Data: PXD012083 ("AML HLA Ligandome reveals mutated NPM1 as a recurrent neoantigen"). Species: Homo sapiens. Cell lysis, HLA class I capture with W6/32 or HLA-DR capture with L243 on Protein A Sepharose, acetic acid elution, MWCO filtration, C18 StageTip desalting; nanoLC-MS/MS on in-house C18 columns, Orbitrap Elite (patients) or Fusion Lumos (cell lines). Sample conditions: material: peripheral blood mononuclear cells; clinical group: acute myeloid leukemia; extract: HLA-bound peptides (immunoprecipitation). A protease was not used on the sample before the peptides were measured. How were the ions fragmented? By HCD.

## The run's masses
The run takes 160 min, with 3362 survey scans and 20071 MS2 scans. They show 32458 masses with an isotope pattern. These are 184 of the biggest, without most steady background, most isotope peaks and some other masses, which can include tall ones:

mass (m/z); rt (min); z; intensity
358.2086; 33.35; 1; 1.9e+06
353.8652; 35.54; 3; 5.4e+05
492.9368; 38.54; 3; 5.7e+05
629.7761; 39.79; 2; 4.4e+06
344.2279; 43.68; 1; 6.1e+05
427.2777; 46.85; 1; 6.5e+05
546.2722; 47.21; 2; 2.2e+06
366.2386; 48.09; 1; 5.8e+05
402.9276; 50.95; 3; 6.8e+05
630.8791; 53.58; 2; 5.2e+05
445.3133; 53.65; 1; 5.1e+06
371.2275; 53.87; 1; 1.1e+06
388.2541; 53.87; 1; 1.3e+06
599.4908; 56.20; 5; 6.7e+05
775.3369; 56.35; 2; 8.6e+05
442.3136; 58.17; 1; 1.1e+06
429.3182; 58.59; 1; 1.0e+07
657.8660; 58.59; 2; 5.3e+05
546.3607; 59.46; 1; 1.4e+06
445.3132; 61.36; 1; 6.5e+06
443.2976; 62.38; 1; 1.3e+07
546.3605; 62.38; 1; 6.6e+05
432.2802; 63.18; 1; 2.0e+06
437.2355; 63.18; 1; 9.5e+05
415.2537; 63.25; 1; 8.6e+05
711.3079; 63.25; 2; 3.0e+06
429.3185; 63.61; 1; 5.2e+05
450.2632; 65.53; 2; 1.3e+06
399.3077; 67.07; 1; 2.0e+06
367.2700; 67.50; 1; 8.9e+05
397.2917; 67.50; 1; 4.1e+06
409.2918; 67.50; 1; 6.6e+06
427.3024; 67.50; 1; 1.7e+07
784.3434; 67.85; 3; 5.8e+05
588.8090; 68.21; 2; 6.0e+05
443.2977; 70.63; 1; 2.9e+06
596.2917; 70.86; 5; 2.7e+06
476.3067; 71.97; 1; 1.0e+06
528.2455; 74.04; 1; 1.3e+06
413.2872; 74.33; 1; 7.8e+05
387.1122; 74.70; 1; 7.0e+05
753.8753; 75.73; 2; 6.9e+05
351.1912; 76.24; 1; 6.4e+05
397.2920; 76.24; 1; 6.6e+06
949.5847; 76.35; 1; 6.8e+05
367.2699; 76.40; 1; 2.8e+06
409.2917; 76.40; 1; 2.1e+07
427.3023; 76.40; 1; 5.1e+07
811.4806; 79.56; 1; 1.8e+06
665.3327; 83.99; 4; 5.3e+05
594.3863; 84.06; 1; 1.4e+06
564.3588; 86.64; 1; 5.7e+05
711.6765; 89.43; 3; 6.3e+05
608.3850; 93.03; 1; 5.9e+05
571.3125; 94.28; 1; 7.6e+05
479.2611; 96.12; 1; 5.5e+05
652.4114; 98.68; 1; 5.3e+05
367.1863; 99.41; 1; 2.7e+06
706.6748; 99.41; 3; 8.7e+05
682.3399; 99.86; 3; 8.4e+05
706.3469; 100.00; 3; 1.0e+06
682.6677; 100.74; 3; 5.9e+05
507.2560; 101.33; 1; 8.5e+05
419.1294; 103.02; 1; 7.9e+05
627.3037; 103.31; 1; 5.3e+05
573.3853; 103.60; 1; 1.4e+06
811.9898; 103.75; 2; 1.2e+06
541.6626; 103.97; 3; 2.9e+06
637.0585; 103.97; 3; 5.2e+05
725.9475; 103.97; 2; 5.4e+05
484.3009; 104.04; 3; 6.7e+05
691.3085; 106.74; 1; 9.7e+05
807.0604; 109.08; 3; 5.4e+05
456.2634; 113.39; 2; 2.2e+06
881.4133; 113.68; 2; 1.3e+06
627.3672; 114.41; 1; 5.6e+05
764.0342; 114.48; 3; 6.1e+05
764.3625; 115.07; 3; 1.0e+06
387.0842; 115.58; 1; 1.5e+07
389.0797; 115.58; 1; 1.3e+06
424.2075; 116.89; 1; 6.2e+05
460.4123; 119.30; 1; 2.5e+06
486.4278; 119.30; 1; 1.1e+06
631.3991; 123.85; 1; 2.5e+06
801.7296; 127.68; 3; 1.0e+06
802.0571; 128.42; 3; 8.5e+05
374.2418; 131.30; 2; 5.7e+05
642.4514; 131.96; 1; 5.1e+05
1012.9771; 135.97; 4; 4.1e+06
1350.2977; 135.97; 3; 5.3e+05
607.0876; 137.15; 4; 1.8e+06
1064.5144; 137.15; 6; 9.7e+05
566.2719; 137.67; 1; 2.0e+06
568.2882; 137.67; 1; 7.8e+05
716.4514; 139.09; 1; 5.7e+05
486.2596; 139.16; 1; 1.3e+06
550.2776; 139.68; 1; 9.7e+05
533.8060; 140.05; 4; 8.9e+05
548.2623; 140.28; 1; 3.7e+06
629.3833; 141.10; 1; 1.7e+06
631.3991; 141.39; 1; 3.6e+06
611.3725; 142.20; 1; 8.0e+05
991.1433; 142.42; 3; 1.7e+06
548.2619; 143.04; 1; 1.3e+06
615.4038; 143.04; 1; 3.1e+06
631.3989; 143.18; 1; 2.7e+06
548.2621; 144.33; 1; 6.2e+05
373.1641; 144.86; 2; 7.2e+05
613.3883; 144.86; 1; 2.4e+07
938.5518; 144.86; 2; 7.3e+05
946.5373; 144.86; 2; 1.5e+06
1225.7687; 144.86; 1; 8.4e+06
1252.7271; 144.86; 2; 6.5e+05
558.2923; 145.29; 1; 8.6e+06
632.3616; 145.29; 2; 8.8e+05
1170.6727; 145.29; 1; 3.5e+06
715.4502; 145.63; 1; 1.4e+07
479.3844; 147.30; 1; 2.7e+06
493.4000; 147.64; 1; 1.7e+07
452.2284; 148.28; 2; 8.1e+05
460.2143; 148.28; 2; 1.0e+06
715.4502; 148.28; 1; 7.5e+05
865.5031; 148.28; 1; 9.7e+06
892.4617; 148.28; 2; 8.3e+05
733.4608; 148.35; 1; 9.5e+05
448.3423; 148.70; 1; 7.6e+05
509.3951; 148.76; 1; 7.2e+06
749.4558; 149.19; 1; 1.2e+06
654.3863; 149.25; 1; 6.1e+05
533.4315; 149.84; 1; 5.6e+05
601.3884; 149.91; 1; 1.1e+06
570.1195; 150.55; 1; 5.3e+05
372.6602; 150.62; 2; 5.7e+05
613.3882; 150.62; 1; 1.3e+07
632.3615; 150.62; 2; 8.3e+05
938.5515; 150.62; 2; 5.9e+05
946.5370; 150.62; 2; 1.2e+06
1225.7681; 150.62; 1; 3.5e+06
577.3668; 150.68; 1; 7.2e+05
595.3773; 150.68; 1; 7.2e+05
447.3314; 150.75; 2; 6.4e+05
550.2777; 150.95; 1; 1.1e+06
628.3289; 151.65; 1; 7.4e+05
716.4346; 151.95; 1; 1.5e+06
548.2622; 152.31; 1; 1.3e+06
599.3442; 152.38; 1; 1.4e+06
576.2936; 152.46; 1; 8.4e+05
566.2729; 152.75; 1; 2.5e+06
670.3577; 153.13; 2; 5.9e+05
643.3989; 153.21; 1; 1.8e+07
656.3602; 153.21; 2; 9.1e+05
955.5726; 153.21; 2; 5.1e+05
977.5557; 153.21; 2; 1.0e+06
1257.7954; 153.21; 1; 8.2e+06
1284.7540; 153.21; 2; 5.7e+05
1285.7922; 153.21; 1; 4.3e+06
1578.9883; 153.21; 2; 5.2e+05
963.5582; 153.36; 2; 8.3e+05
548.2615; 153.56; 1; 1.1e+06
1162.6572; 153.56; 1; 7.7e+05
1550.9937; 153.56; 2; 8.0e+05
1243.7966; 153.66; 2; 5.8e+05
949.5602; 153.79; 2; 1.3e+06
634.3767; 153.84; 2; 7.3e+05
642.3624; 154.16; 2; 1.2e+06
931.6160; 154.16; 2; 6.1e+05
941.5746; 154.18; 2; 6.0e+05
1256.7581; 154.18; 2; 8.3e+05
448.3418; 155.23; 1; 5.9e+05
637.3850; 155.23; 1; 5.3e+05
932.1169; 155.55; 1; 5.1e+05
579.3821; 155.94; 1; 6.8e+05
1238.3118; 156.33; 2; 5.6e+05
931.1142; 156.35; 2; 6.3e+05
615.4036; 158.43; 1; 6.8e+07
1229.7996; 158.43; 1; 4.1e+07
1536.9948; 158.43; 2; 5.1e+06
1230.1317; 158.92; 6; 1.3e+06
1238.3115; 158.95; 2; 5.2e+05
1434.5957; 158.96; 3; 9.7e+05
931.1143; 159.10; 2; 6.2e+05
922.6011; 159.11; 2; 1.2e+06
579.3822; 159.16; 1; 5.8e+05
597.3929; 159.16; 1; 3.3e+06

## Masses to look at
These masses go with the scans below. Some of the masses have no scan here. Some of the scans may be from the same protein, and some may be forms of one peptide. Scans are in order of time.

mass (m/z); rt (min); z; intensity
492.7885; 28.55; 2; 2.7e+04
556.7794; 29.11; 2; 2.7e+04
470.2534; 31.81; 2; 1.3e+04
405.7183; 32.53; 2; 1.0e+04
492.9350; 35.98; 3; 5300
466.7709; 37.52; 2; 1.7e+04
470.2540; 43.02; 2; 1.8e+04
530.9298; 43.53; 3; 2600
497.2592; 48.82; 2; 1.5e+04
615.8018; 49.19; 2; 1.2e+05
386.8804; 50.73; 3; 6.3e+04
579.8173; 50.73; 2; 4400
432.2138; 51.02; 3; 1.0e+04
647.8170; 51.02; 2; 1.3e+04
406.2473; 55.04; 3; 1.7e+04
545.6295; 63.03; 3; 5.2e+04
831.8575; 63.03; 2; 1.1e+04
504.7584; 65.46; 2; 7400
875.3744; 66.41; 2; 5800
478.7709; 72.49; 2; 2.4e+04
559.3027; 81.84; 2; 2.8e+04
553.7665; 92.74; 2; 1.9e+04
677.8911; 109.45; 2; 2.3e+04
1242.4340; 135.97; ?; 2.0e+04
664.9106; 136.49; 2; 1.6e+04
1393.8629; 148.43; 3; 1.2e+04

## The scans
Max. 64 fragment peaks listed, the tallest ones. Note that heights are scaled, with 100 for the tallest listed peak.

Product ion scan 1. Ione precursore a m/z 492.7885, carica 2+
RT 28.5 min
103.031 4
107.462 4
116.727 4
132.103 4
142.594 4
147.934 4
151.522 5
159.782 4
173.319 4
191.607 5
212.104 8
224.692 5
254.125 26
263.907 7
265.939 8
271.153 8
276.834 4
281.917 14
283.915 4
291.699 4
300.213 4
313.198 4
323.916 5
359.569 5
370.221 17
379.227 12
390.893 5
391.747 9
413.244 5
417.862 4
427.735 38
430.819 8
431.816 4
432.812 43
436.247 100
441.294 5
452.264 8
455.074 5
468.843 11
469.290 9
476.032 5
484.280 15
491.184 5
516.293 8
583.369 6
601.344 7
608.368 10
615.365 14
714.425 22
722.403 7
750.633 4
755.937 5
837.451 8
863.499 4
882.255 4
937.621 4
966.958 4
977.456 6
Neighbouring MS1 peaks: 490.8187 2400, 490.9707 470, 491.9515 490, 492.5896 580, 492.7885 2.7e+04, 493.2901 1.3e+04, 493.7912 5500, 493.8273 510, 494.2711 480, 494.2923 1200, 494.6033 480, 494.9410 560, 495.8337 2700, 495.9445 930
Peak labels: 132.103 [y1]; 516.293 [y4]; 615.365 [y5]; 714.425 [y6]; 271.153 [b2]; 370.221 [b3]; 469.290 [b4]; 313.198 [b5 2+]; 254.125 [b2-NH3]; 452.264 [b4-NH3]; 608.368 [b5-NH3]; 722.403 [b6-NH3]; 441.294 [a4]; 484.280 [p-NH3 2+]
Top hit: NRVVRNNL
Estimated probability: 99%

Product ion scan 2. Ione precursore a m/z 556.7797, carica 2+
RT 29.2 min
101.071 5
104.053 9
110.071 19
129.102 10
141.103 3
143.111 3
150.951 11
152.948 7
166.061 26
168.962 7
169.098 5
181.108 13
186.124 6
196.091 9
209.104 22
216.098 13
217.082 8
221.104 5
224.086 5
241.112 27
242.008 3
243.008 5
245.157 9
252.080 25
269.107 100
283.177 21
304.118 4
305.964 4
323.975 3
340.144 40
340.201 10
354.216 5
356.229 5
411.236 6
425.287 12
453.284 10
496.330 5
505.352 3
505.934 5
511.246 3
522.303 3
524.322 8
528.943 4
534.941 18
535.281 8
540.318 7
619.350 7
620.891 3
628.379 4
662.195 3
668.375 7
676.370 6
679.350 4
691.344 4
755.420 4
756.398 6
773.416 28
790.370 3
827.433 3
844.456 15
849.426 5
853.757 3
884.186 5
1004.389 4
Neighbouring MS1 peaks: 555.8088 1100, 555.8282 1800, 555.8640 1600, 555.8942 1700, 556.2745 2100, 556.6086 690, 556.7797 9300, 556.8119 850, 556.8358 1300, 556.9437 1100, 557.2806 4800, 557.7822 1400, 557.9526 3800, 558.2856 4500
Peak labels: 619.350 [y6]; 676.370 [y7]; 773.416 [y8]; 844.456 [y9]; 269.107 [b2]; 340.144 [b3]; 216.098 [y2-H2O]; 217.082 [y2-NH3]; 304.118 [y3-NH3]; 756.398 [y8-NH3]; 827.433 [y9-NH3]; 241.112 [a2]; 141.103 [int. AP-CO]; 169.098 [int. AP]; 181.108 [int. HA-CO]; 186.124 [int. GK]; 209.104 [int. HA]; 283.177 [int. PGK]; 340.201 [int. PGKG]; 354.216 [int. APGK]; 356.229 [int. GKGL]; 453.284 [int. PGKGL]; 540.318 [int. PGKGLS]; 101.071 [imm(Q)]; 104.053 [imm(M)]; 110.071 [imm(H)]
Top hit: MHAPGKGLSQS
Estimated probability: 90%

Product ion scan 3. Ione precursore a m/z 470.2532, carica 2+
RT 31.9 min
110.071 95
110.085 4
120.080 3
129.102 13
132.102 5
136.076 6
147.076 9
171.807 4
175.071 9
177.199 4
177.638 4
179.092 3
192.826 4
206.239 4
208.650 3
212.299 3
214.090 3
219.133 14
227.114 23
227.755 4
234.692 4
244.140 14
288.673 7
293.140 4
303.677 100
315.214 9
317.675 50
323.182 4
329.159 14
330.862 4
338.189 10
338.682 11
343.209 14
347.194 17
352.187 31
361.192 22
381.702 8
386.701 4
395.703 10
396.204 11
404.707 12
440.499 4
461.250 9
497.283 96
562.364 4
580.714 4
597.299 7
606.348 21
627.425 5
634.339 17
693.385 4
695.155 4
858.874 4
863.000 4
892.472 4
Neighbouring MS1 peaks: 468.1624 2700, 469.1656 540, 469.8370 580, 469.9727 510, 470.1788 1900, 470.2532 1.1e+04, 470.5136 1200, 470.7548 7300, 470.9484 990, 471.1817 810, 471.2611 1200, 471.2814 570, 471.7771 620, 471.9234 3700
Peak labels: 132.102 [y1]; 219.133 [y2]; 597.299 [y6]; 244.140 [b2]; 343.209 [b3]; 497.283 [b5]; 634.339 [b6]; 317.675 [b6 2+]; 361.192 [b7 2+]; 404.707 [b8 2+]; 227.114 [b2-NH3]; 352.187 [b7-H2O 2+]; 395.703 [b8-H2O 2+]; 315.214 [a3]; 606.348 [a6]; 461.250 [p-H2O 2+]; 147.076 [int. SS-CO]; 175.071 [int. SS]; 110.071 [imm(H)]
Top hit: SRVPGHSSL
Estimated probability: 99%

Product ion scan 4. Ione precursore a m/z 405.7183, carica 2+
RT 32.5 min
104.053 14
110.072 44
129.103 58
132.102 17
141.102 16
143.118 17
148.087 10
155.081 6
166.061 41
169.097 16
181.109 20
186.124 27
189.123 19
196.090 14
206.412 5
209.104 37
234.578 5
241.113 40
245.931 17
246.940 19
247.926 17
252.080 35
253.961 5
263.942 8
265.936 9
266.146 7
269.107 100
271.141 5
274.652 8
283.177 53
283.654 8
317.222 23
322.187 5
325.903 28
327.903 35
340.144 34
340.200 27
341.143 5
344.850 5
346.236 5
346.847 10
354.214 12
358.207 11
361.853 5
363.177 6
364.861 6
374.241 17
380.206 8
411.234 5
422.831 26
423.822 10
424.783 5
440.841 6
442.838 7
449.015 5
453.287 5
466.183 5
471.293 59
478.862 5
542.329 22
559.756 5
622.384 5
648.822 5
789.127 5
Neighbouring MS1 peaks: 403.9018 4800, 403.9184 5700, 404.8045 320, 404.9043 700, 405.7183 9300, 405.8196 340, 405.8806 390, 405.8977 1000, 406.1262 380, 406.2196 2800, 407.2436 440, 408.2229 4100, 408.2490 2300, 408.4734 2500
Compared with scan 2, this peptide measures about 302.12 Da lighter. Recurring here: scan 2's b2 and b3. Shifted by that mass: that scan's y6 to 317.222 (y3 here), y7 to 374.241 (y4 here), y8 to 471.293 (y5 here), y9 to 542.329 (y6 here).
Peak labels: 132.102 [y1]; 189.123 [y2]; 317.222 [y3]; 374.241 [y4]; 471.293 [y5]; 542.329 [y6]; 340.200 [y7 2+]; 269.107 [b2]; 340.144 [b3]; 241.113 [a2]; 283.177 [int. PGK]; 354.214 [int. APGK]; 363.177 [int. HAPG]; 104.053 [imm(M)]; 110.072 [imm(H)]
Top hit: MHAPGKGL
Estimated probability: 99%

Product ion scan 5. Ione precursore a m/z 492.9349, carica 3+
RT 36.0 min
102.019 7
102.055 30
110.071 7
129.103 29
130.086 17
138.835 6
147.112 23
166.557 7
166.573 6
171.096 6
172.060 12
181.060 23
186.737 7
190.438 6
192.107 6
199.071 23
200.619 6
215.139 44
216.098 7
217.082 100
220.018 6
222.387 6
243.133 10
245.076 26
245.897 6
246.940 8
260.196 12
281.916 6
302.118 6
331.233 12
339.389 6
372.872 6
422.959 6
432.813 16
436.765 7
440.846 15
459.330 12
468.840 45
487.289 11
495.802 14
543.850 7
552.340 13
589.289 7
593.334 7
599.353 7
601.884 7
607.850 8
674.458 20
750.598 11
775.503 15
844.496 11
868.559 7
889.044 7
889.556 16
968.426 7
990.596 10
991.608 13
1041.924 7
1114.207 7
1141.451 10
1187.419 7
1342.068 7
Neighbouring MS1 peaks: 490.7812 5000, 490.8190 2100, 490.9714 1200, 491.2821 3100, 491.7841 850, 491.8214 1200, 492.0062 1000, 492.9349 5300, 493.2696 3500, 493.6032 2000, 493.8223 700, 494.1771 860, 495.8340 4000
Peak labels: 147.112 [y1]; 260.196 [y2]; 331.233 [y3]; 459.330 [y4]; 674.458 [y6]; 775.503 [y7]; 889.556 [y8]; 990.596 [y9]; 495.802 [y9 2+]; 552.340 [y10 2+]; 245.076 [b2]; 129.103 [y1-H2O]; 130.086 [y1-NH3]; 436.765 [y8-NH3 2+]; 487.289 [y9-NH3 2+]; 607.850 [y11-H2O 2+]; 217.082 [a2]; 102.055 [imm(E)]
Top hit: DEELTNTSKKALK
Estimated probability: 99%

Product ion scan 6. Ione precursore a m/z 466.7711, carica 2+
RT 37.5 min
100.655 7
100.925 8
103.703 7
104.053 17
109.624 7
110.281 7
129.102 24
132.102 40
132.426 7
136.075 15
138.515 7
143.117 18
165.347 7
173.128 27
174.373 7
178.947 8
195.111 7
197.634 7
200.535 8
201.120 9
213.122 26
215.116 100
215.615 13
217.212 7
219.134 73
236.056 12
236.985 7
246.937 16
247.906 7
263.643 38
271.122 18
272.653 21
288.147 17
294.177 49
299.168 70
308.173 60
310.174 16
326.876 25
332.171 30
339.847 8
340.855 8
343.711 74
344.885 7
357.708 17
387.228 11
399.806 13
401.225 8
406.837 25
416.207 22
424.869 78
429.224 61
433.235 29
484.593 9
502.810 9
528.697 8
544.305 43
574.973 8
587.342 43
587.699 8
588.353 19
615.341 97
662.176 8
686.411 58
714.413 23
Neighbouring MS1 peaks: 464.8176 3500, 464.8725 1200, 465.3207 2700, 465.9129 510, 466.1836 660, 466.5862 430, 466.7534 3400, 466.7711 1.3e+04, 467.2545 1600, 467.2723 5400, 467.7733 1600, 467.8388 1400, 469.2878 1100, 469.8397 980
Peak labels: 132.102 [y1]; 219.134 [y2]; 288.147 [b2]; 416.207 [b3]; 544.305 [b4]; 272.653 [b4 2+]; 615.341 [b5]; 308.173 [b5 2+]; 714.413 [b6]; 357.708 [b6 2+]; 401.225 [b7 2+]; 201.120 [y2-H2O]; 271.122 [b2-NH3]; 299.168 [b5-H2O 2+]; 587.342 [a5]; 686.411 [a6]; 104.053 [imm(M)]
Top hit: MRQKAVSL
Estimated probability: 90%

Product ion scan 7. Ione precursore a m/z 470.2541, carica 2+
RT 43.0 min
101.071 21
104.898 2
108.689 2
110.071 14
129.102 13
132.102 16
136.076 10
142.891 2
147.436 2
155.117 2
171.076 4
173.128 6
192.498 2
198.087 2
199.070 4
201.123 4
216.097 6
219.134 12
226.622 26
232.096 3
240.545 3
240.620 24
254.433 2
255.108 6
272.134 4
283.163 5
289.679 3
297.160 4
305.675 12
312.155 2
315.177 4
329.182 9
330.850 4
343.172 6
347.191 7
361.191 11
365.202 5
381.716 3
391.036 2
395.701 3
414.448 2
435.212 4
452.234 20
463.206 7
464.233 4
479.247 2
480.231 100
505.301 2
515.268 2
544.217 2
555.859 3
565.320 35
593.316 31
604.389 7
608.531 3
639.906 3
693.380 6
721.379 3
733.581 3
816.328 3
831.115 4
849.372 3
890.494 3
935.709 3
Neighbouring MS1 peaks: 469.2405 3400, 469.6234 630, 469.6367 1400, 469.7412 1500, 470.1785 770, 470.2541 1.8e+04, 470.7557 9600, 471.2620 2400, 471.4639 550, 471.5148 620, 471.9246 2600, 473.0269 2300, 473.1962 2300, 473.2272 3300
Peak labels: 132.102 [y1]; 219.134 [y2]; 347.191 [y3]; 272.134 [b2]; 343.172 [b3]; 480.231 [b4]; 240.620 [b4 2+]; 593.316 [b5]; 297.160 [b5 2+]; 721.379 [b6]; 361.191 [b6 2+]; 201.123 [y2-H2O]; 329.182 [y3-H2O]; 255.108 [b2-NH3]; 463.206 [b4-NH3]; 395.701 [b7-H2O 2+]; 315.177 [a3]; 452.234 [a4]; 565.320 [a5]; 693.380 [a6]; 198.087 [int. QS-H2O]; 216.097 [int. QS]; 365.202 [int. RAH]; 101.071 [imm(Q)]; 110.071 [imm(H)]
Top hit: DRAHIQSL
Estimated probability: 99%

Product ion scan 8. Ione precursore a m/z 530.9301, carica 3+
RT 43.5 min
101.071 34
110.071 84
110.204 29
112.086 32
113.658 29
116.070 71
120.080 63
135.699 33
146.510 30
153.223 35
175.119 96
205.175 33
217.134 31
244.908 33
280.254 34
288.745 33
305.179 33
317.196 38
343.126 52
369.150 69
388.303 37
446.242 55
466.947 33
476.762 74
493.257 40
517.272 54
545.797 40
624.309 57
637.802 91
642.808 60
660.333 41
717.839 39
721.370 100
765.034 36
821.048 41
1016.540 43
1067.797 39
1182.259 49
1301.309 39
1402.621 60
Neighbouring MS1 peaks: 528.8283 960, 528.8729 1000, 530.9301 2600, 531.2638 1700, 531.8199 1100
Peak labels: 175.119 [y1]; 317.196 [y3]; 446.242 [y4]; 517.272 [y5]; 721.370 [y7]; 545.797 [y10 2+]; 660.333 [y12 2+]; 637.802 [b11 2+]; 369.150 [b3-H2O]; 112.086 [imm(R-NH3)]; 120.080 [imm(F)]
Top hit: DRDNNRVGFAEAAR
Estimated probability: 99%

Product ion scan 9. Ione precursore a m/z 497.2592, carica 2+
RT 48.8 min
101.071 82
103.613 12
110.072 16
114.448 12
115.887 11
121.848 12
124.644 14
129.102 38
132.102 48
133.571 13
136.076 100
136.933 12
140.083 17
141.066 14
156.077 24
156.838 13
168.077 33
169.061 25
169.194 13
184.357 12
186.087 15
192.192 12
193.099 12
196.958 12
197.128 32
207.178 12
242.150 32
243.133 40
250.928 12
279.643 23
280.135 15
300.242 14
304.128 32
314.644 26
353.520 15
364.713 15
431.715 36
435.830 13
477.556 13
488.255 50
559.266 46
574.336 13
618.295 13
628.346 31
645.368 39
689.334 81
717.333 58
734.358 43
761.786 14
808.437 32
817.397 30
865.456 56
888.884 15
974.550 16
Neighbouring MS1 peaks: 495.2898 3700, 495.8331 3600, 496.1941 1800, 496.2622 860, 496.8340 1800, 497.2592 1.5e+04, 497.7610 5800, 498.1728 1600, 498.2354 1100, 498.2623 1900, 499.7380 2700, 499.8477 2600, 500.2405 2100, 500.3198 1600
Peak labels: 132.102 [y1]; 574.336 [y5]; 645.368 [y6]; 808.437 [y7]; 865.456 [y8]; 186.087 [b2]; 734.358 [b7]; 431.715 [b8 2+]; 242.150 [y2-H2O]; 243.133 [y2-NH3]; 628.346 [y6-NH3]; 168.077 [b2-H2O]; 169.061 [b2-NH3]; 559.266 [b5-NH3]; 279.643 [b5-H2O 2+]; 280.135 [b5-NH3 2+]; 717.333 [b7-NH3]; 101.071 [a1]; 488.255 [p-H2O 2+]; 136.076 [imm(Y)]
Top hit: QGYARSAQL
Estimated probability: 99%

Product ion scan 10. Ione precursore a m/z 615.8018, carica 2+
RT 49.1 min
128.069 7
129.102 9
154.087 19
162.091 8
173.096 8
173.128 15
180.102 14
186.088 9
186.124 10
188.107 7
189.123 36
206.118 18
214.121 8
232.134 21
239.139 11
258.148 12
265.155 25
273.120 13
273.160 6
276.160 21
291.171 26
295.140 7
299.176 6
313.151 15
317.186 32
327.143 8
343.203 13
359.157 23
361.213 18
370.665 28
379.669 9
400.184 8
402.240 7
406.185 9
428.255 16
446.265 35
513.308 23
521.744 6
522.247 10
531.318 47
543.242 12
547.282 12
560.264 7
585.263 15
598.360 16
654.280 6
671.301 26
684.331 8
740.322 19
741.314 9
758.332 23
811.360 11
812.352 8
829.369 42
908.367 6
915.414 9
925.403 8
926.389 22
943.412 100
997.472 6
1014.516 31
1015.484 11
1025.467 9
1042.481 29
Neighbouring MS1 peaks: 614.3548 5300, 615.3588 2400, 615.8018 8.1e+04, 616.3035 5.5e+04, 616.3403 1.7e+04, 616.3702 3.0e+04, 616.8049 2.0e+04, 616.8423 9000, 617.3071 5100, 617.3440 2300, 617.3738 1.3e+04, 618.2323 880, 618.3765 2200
Peak labels: 189.123 [y2]; 402.240 [y4]; 359.157 [b3]; 543.242 [b5]; 671.301 [b6]; 758.332 [b7]; 379.669 [b7 2+]; 829.369 [b8]; 943.412 [b9]; 1042.481 [b10]; 521.744 [b10 2+]; 654.280 [b6-NH3]; 740.322 [b7-H2O]; 370.665 [b7-H2O 2+]; 811.360 [b8-H2O]; 406.185 [b8-H2O 2+]; 925.403 [b9-H2O]; 926.389 [b9-NH3]; 915.414 [a9]; 186.088 [int. AN]; 273.120 [int. SAN]; 295.140 [int. PSQ-H2O]; 313.151 [int. PSQ]; 400.184 [int. PSQS]; 585.263 [int. PSQSAN]
Top hit: KDDPSQSANVLG
Estimated probability: 99%

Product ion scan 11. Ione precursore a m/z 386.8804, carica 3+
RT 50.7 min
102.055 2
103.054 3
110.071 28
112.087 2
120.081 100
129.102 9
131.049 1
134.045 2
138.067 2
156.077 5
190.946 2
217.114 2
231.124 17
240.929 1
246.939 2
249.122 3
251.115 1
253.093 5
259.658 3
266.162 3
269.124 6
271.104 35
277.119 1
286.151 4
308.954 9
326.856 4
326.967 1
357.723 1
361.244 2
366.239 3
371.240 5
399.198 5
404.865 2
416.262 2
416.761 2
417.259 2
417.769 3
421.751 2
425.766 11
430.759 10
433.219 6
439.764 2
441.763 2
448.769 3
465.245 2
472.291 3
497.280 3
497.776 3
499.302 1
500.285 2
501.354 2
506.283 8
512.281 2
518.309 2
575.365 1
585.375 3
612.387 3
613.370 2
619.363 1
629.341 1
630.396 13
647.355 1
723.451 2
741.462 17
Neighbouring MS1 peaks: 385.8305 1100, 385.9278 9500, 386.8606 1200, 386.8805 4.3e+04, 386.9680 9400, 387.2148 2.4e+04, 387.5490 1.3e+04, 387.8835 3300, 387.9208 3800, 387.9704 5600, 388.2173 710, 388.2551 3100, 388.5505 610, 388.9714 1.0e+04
Peak labels: 134.045 [y1]; 271.104 [y2]; 399.198 [y3]; 512.281 [y4]; 441.763 [y7 2+]; 506.283 [y8 2+]; 277.119 [b2]; 433.219 [b3]; 217.114 [b3 2+]; 647.355 [b5]; 253.093 [y2-H2O]; 497.280 [y8-H2O 2+]; 497.776 [y8-NH3 2+]; 629.341 [b5-H2O]; 249.122 [a2]; 266.162 [int. KH]; 286.151 [int. ER]; 371.240 [int. RLT]; 500.285 [int. ERLT]; 102.055 [imm(E)]; 110.071 [imm(H)]; 112.087 [imm(R-NH3)]; 120.081 [imm(F)]
Top hit: FERLTLKHD
Estimated probability: 99%

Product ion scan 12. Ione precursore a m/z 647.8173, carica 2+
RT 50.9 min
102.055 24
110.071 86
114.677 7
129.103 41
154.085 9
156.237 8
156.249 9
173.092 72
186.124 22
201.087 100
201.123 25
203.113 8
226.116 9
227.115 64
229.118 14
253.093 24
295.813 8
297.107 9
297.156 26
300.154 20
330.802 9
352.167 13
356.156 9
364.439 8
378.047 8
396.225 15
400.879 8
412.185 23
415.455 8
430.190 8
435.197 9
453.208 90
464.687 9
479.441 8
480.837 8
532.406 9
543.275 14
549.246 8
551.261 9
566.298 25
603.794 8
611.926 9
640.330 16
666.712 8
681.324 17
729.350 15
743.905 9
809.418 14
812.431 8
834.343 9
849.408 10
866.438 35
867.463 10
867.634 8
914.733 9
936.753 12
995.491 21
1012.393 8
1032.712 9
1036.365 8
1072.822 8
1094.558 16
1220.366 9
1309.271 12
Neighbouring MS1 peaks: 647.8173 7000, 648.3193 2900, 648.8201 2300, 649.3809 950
Peak labels: 227.115 [y2]; 356.156 [y3]; 453.208 [y4]; 566.298 [y5]; 681.324 [y6]; 809.418 [y7]; 866.438 [y8]; 995.491 [y9]; 1094.558 [y10]; 201.087 [b2]; 300.154 [b3]; 729.350 [b7]; 435.197 [y4-H2O]; 849.408 [y8-NH3]; 603.794 [y11-NH3 2+]; 173.092 [a2]; 186.124 [int. GK]; 201.123 [int. EV-CO]; 229.118 [int. EV]; 102.055 [imm(E)]; 110.071 [imm(H)]
Top hit: AEVEGKDLPEHA
Estimated probability: 99%

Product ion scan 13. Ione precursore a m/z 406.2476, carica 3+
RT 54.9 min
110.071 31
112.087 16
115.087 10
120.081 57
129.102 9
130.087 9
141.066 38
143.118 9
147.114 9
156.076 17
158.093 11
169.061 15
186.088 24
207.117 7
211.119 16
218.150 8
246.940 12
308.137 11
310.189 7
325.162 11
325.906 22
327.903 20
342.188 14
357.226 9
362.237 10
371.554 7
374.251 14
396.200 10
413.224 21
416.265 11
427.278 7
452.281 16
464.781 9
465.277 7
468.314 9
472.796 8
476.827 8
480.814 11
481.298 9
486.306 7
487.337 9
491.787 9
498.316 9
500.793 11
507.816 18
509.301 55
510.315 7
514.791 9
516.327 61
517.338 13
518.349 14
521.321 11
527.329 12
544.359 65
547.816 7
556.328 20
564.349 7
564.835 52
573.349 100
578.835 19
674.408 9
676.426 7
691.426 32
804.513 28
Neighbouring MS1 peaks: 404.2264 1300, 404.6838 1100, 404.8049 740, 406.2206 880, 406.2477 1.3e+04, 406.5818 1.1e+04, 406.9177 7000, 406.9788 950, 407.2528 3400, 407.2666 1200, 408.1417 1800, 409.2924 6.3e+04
Peak labels: 147.114 [y1]; 218.150 [y2]; 374.251 [y3]; 487.337 [y4]; 544.359 [y5]; 691.426 [y6]; 804.513 [y7]; 480.814 [y8 2+]; 516.327 [y9 2+]; 573.349 [y10 2+]; 186.088 [b2]; 413.224 [b4]; 207.117 [b4 2+]; 129.102 [y1-H2O]; 130.087 [y1-NH3]; 357.226 [y3-NH3]; 527.329 [y5-NH3]; 674.408 [y6-NH3]; 507.816 [y9-NH3 2+]; 564.835 [y10-NH3 2+]; 169.061 [b2-NH3]; 396.200 [b4-NH3]; 491.787 [b9-NH3 2+]; 158.093 [a2]; 342.188 [int. NAR]; 112.087 [imm(R-NH3)]; 120.081 [imm(F)]
Top hit: ANARLFGIRAK
Estimated probability: 99%

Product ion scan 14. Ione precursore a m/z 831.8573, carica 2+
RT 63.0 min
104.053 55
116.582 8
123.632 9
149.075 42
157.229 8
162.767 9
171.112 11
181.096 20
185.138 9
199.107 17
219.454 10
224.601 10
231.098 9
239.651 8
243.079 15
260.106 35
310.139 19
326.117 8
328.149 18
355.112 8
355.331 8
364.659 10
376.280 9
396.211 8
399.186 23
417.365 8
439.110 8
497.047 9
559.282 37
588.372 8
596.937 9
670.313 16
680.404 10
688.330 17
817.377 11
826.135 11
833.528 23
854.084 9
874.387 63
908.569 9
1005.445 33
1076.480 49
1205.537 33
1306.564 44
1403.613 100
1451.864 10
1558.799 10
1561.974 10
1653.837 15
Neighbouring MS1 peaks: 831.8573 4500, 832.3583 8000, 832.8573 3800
Peak labels: 559.282 [y5]; 688.330 [y6]; 817.377 [y7]; 874.387 [y8]; 1005.445 [y9]; 1076.480 [y10]; 1306.564 [y12]; 1403.613 [y13]; 260.106 [b2]; 670.313 [y6-H2O]; 243.079 [b2-NH3]; 171.112 [int. PT-CO]; 181.096 [int. PT-H2O]; 199.107 [int. PT]; 231.098 [int. TE]; 310.139 [int. PTE-H2O]; 328.149 [int. PTE]; 399.186 [int. PTEA]; 104.053 [imm(M)]
Top hit: MQPTEAMGEEPSRAE
Estimated probability: 99%

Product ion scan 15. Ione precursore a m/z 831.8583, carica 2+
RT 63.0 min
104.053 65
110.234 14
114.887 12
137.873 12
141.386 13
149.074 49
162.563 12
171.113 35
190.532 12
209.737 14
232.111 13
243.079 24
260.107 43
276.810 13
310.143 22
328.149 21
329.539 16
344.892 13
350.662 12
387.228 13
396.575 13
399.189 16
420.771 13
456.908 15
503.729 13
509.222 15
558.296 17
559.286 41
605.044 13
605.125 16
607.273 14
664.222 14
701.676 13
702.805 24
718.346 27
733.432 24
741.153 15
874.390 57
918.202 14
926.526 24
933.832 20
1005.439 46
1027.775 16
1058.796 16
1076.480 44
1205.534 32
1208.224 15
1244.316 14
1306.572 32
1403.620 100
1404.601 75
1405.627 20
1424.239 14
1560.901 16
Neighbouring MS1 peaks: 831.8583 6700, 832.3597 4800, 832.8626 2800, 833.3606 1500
Same precursor as scan 14 and at about the same time. Recurring here: that scan's b2, y5, y8, y9, y10, y12 and y13.
Peak labels: 559.286 [y5]; 874.390 [y8]; 1005.439 [y9]; 1076.480 [y10]; 1205.534 [y11]; 1306.572 [y12]; 1403.620 [y13]; 260.107 [b2]; 243.079 [b2-NH3]; 232.111 [a2]; 399.189 [int. PTEA]; 104.053 [imm(M)]
Top hit: MQPTEAMGEEPSRAE
Estimated probability: 99%

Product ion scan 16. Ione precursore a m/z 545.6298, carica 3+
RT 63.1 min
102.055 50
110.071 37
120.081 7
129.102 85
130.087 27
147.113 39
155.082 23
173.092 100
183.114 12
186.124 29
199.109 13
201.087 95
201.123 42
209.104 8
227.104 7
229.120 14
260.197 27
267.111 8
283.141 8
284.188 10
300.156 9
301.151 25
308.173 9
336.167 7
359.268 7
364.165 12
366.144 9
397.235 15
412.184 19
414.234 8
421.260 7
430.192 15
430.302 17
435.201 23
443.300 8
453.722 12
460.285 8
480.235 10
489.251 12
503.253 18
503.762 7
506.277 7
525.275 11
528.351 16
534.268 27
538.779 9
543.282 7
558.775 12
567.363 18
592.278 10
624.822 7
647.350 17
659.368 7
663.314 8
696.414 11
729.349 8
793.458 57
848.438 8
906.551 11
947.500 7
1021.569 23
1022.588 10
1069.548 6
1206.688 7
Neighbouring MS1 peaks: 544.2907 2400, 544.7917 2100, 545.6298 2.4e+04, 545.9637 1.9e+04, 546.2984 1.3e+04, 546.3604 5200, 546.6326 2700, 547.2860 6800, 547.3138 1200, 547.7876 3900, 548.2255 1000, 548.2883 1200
Relative to scan 12, the neutral mass is about 340.25 Da heavier. Recurring here: that scan's b2, b3 and b7. Shifted by that mass: scan 12's y2 to 567.363 (y5 here), y3 to 696.414 (y6 here), y4 to 793.458 (y7 here), y5 to 906.551 (y8 here), y6 to 1021.569 (y9 here).
Peak labels: 147.113 [y1]; 260.197 [y2]; 359.268 [y3]; 430.302 [y4]; 567.363 [y5]; 284.188 [y5 2+]; 696.414 [y6]; 793.458 [y7]; 397.235 [y7 2+]; 906.551 [y8]; 1021.569 [y9]; 1206.688 [y11]; 201.087 [b2]; 300.156 [b3]; 729.349 [b7]; 129.102 [y1-H2O]; 130.087 [y1-NH3]; 659.368 [y12-H2O 2+]; 173.092 [a2]; 186.124 [int. GK]; 199.109 [int. PE-CO]; 201.123 [int. EV-CO]; 209.104 [int. HA]; 227.104 [int. PE]; 229.120 [int. EV]; 267.111 [int. EH]; 301.151 [int. GKD]; 308.173 [int. HAV]; 364.165 [int. PEH]; 414.234 [int. VEGK]; 421.260 [int. HAVL]; 430.192 [int. EGKD]; 435.201 [int. PEHA]; 534.268 [int. PEHAV]; 647.350 [int. PEHAVL]; 102.055 [imm(E)]; 110.071 [imm(H)]
Top hit: AEVEGKDLPEHAVLK
Estimated probability: 99%

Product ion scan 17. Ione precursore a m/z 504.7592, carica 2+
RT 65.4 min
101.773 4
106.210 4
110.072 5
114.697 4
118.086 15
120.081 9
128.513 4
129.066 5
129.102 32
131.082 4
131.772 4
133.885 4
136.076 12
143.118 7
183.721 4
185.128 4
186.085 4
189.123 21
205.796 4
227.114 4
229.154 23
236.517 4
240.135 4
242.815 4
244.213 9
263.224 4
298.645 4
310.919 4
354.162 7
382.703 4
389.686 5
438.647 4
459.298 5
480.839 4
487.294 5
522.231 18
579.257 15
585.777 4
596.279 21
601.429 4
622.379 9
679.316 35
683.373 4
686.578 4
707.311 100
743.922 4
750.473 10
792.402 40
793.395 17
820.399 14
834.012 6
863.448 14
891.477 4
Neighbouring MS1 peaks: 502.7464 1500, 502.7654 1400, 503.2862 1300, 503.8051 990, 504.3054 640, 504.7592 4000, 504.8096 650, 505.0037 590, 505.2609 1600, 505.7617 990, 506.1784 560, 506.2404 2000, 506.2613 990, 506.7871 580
Peak labels: 118.086 [y1]; 189.123 [y2]; 487.294 [y5]; 522.231 [b4]; 579.257 [b5]; 707.311 [b6]; 354.162 [b6 2+]; 820.399 [b7]; 227.114 [b2-NH3]; 679.316 [a6]; 792.402 [a7]; 136.076 [imm(Y)]
Top hit: SRYDGQIAV
Estimated probability: 99%

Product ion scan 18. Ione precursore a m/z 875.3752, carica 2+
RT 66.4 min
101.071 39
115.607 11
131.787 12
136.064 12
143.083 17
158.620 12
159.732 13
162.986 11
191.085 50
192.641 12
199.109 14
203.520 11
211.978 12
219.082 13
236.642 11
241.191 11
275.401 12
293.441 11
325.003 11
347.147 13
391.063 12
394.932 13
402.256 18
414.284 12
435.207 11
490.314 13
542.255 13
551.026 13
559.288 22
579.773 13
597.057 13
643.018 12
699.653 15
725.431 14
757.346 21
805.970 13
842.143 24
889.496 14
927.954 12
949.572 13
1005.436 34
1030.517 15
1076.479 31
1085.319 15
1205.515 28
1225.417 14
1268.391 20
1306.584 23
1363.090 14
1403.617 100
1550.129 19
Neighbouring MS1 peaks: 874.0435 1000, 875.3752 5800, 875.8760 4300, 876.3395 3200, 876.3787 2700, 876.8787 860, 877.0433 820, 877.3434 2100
Relative to scan 15, this peptide measures about 87.03 Da heavier. The peaks in common include scan 15's y5, y9, y10, y11, y12 and y13. Moved by the same mass: scan 15's b2 to 347.147 (b3 here).
Peak labels: 559.288 [y5]; 1005.436 [y9]; 1076.479 [y10]; 1205.515 [y11]; 1306.584 [y12]; 1403.617 [y13]; 219.082 [b2]; 347.147 [b3]; 542.255 [y5-NH3]; 757.346 [y14-H2O 2+]; 191.085 [a2]; 101.071 [imm(Q)]
Top hit: SMQPTEAMGEEPSRAE
Estimated probability: 90%

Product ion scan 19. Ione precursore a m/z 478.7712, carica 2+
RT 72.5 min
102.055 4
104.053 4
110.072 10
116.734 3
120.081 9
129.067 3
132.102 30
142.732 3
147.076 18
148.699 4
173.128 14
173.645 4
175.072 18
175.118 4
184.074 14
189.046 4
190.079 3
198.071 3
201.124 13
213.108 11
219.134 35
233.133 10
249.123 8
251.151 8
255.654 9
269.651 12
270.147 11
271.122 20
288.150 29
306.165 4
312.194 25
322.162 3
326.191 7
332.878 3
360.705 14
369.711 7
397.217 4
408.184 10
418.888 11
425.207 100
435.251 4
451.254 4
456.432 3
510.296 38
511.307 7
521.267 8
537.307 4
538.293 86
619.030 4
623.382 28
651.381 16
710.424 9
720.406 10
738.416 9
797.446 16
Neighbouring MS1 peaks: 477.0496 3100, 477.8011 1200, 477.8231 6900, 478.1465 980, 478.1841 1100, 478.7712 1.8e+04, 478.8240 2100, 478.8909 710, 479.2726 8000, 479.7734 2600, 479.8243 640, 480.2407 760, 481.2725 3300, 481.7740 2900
Peak labels: 132.102 [y1]; 219.134 [y2]; 306.165 [y3]; 288.150 [b2]; 425.207 [b3]; 538.293 [b4]; 269.651 [b4 2+]; 651.381 [b5]; 326.191 [b5 2+]; 738.416 [b6]; 369.711 [b6 2+]; 201.124 [y2-H2O]; 271.122 [b2-NH3]; 408.184 [b3-NH3]; 521.267 [b4-NH3]; 720.406 [b6-H2O]; 360.705 [b6-H2O 2+]; 397.217 [a3]; 510.296 [a4]; 623.382 [a5]; 147.076 [int. SS-CO]; 175.072 [int. SS]; 251.151 [int. HL]; 104.053 [imm(M)]; 110.072 [imm(H)]
Top hit: MRHLISSL
Estimated probability: 99%

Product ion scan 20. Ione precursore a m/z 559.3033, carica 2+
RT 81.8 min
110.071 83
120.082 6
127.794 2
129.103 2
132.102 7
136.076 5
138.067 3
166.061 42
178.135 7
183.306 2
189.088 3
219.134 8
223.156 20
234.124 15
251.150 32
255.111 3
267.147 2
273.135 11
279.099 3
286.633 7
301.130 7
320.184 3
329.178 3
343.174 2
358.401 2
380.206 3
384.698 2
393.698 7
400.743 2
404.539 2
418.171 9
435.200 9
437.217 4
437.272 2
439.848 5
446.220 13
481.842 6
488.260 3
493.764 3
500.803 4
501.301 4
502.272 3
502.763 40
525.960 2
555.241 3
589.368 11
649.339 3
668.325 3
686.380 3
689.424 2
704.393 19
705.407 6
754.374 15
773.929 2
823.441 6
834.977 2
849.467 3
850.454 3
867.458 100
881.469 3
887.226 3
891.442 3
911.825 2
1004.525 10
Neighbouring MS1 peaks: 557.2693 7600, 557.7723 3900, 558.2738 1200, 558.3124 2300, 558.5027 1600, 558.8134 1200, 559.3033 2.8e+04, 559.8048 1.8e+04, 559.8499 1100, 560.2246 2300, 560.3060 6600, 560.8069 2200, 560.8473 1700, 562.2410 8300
Peak labels: 132.102 [y1]; 219.134 [y2]; 320.184 [y3]; 589.368 [y5]; 704.393 [y6]; 867.458 [y7]; 1004.525 [y8]; 502.763 [y8 2+]; 251.150 [b2]; 343.174 [b5 2+]; 493.764 [b8 2+]; 686.380 [y6-H2O]; 668.325 [b5-NH3]; 881.469 [b7-H2O]; 223.156 [a2]; 189.088 [int. TS]; 273.135 [int. HY-CO]; 279.099 [int. YD]; 301.130 [int. HY]; 435.200 [int. YDR]; 110.071 [imm(H)]; 136.076 [imm(Y)]
Top hit: IHYDRITSL
Estimated probability: 99%

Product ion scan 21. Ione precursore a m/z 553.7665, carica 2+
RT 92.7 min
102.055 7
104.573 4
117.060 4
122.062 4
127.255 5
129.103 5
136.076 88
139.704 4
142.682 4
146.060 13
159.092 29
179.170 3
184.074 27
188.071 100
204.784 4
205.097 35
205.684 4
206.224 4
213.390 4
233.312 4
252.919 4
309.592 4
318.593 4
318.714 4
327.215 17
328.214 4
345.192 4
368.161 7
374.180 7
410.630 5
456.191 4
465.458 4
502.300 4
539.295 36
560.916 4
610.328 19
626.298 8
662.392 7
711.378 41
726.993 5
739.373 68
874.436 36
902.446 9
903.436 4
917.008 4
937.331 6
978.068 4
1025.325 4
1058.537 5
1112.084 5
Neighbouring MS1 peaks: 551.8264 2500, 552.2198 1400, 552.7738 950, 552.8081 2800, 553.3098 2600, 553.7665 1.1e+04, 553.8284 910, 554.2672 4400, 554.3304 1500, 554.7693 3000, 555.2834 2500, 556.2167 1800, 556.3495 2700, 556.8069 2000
Peak labels: 205.097 [y1]; 368.161 [y2]; 327.215 [b3]; 539.295 [b5]; 610.328 [b6]; 739.373 [b7]; 902.446 [b8]; 711.378 [a7]; 874.436 [a8]; 102.055 [imm(E)]; 136.076 [imm(Y)]; 159.092 [imm(W)]
Top hit: LGRPDAEYW
Estimated probability: 99%

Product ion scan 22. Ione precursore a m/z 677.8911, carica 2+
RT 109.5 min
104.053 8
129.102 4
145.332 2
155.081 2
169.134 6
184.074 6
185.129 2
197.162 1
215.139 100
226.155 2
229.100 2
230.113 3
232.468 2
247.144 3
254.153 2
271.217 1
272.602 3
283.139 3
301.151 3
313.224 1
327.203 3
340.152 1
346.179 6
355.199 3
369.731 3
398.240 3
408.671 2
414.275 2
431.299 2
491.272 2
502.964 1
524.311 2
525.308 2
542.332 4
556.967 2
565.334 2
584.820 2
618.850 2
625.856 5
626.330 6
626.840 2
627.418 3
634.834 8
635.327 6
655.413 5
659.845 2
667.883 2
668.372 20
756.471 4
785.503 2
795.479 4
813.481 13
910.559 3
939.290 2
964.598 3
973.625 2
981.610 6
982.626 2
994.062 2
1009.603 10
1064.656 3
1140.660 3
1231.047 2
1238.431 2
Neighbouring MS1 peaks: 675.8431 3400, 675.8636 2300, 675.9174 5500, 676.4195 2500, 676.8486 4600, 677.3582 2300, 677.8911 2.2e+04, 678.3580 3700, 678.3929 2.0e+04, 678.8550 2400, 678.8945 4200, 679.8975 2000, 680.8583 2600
Peak labels: 215.139 [y2]; 346.179 [y3]; 313.224 [b3]; 414.275 [b4]; 542.332 [b5]; 655.413 [b6]; 756.471 [b7]; 813.481 [b8]; 1009.603 [b10]; 1140.660 [b11]; 524.311 [b5-H2O]; 525.308 [b5-NH3]; 369.731 [b7-H2O 2+]; 795.479 [b8-H2O]; 398.240 [b8-H2O 2+]; 627.418 [a6]; 981.610 [a10]; 155.081 [int. GP]; 185.129 [int. LA]; 229.100 [int. MP]; 230.113 [int. TQ]; 254.153 [int. GPV]; 283.139 [int. ATQ-H2O]; 301.151 [int. ATQ]; 355.199 [int. TGPV]; 104.053 [imm(M)]
Top hit: KLATQLTGPVMPV
Estimated probability: 99%

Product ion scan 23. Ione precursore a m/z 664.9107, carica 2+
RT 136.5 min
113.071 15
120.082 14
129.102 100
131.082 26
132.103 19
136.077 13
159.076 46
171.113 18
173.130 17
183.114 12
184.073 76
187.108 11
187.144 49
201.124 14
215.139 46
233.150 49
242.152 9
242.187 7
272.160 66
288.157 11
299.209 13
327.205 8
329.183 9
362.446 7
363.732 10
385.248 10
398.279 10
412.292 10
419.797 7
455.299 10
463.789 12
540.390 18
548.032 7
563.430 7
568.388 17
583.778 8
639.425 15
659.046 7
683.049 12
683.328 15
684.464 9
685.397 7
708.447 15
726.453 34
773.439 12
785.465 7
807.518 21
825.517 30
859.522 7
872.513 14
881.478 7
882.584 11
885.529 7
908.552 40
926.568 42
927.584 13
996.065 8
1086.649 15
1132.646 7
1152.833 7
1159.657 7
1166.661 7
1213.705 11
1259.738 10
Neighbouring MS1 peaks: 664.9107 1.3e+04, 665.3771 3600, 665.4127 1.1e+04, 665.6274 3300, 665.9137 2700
Peak labels: 132.103 [y1]; 233.150 [y2]; 242.187 [b2]; 299.209 [b3]; 398.279 [b4]; 455.299 [b5]; 568.388 [b6]; 639.425 [b7]; 726.453 [b8]; 363.732 [b8 2+]; 825.517 [b9]; 926.568 [b10]; 463.789 [b10 2+]; 215.139 [y2-H2O]; 272.160 [y3-H2O]; 385.248 [y4-H2O]; 708.447 [b8-H2O]; 807.518 [b9-H2O]; 908.552 [b10-H2O]; 540.390 [a6]; 242.152 [int. GIA]; 288.157 [int. SVT]; 327.205 [int. LGVG]; 329.183 [int. GIAS]
Top hit: KLGVGIASVTLGTL
Estimated probability: 99%

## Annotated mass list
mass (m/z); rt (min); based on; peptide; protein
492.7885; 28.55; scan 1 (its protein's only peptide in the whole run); NRVVRNNL; VCP (rests on one peptide)
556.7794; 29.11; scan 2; MHAPGKGLSQS; RPS13
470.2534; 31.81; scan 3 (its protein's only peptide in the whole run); SRVPGHSSL; AFF2 (rests on one peptide)
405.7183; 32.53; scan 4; MHAPGKGL; RPS13
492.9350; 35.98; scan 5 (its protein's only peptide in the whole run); DEELTNTSKKALK; DDX27 (rests on one peptide)
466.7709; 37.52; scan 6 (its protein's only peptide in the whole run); MRQKAVSL; IFI6 (rests on one peptide)
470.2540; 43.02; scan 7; DRAHIQSL; MEN1
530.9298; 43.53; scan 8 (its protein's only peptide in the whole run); DRDNNRVGFAEAAR; CTSD (rests on one peptide)
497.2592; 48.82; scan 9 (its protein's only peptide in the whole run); QGYARSAQL; LTC4S (rests on one peptide)
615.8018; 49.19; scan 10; KDDPSQSANVLG; spa of Staphylococcus aureus, a contaminant
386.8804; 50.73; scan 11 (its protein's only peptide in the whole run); FERLTLKHD; FTL (rests on one peptide)
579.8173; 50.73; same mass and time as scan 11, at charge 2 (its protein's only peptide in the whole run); FERLTLKHD; FTL (rests on one peptide)
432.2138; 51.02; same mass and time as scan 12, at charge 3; AEVEGKDLPEHA; HNRNPU
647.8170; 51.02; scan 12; AEVEGKDLPEHA; HNRNPU
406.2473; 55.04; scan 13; ANARLFGIRAK; RPL13
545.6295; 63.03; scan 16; AEVEGKDLPEHAVLK; HNRNPU
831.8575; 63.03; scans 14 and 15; MQPTEAMGEEPSRAE; ICAM3
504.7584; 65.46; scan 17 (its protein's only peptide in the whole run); SRYDGQIAV; UBA7 (rests on one peptide)
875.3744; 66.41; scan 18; SMQPTEAMGEEPSRAE; ICAM3
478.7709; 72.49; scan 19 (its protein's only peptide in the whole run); MRHLISSL; RNF20 (or a close relative) (rests on one peptide)
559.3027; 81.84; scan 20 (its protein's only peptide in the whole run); IHYDRITSL; AQR (rests on one peptide)
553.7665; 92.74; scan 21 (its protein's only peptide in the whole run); LGRPDAEYW; HLA-DRB1 (or a close relative) (rests on one peptide)
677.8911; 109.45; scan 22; KLATQLTGPVMPV; RPL13
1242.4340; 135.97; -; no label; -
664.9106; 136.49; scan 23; KLGVGIASVTLGTL; spa of Staphylococcus aureus, a contaminant
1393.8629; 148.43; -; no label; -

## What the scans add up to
- Scans 2 and 4: 2 peptides of Small ribosomal subunit protein uS15 (RPS13, P62277). These scans cover residues 4-14 of its 151 residues.
- Scans 10 and 23: 2 peptides of Immunoglobulin G-binding protein A (spa, P38507, Staphylococcus aureus), a common contaminant. These scans cover residues 11-24 and 69-80 of its 508 residues.
- Scans 12 and 16: 2 peptides of Heterogeneous nuclear ribonucleoprotein U (HNRNPU, Q00839). These scans cover residues 621-635 of its 825 residues.
- Scans 13 and 22: 2 peptides of Large ribosomal subunit protein eL13 (RPL13, P26373). These scans cover residues 145-157 and 187-197 of its 211 residues.
- Scans 14, 15 and 18: 2 peptides of Intercellular adhesion molecule 3 (ICAM3, P32942). These scans cover residues 532-547 of its 547 residues.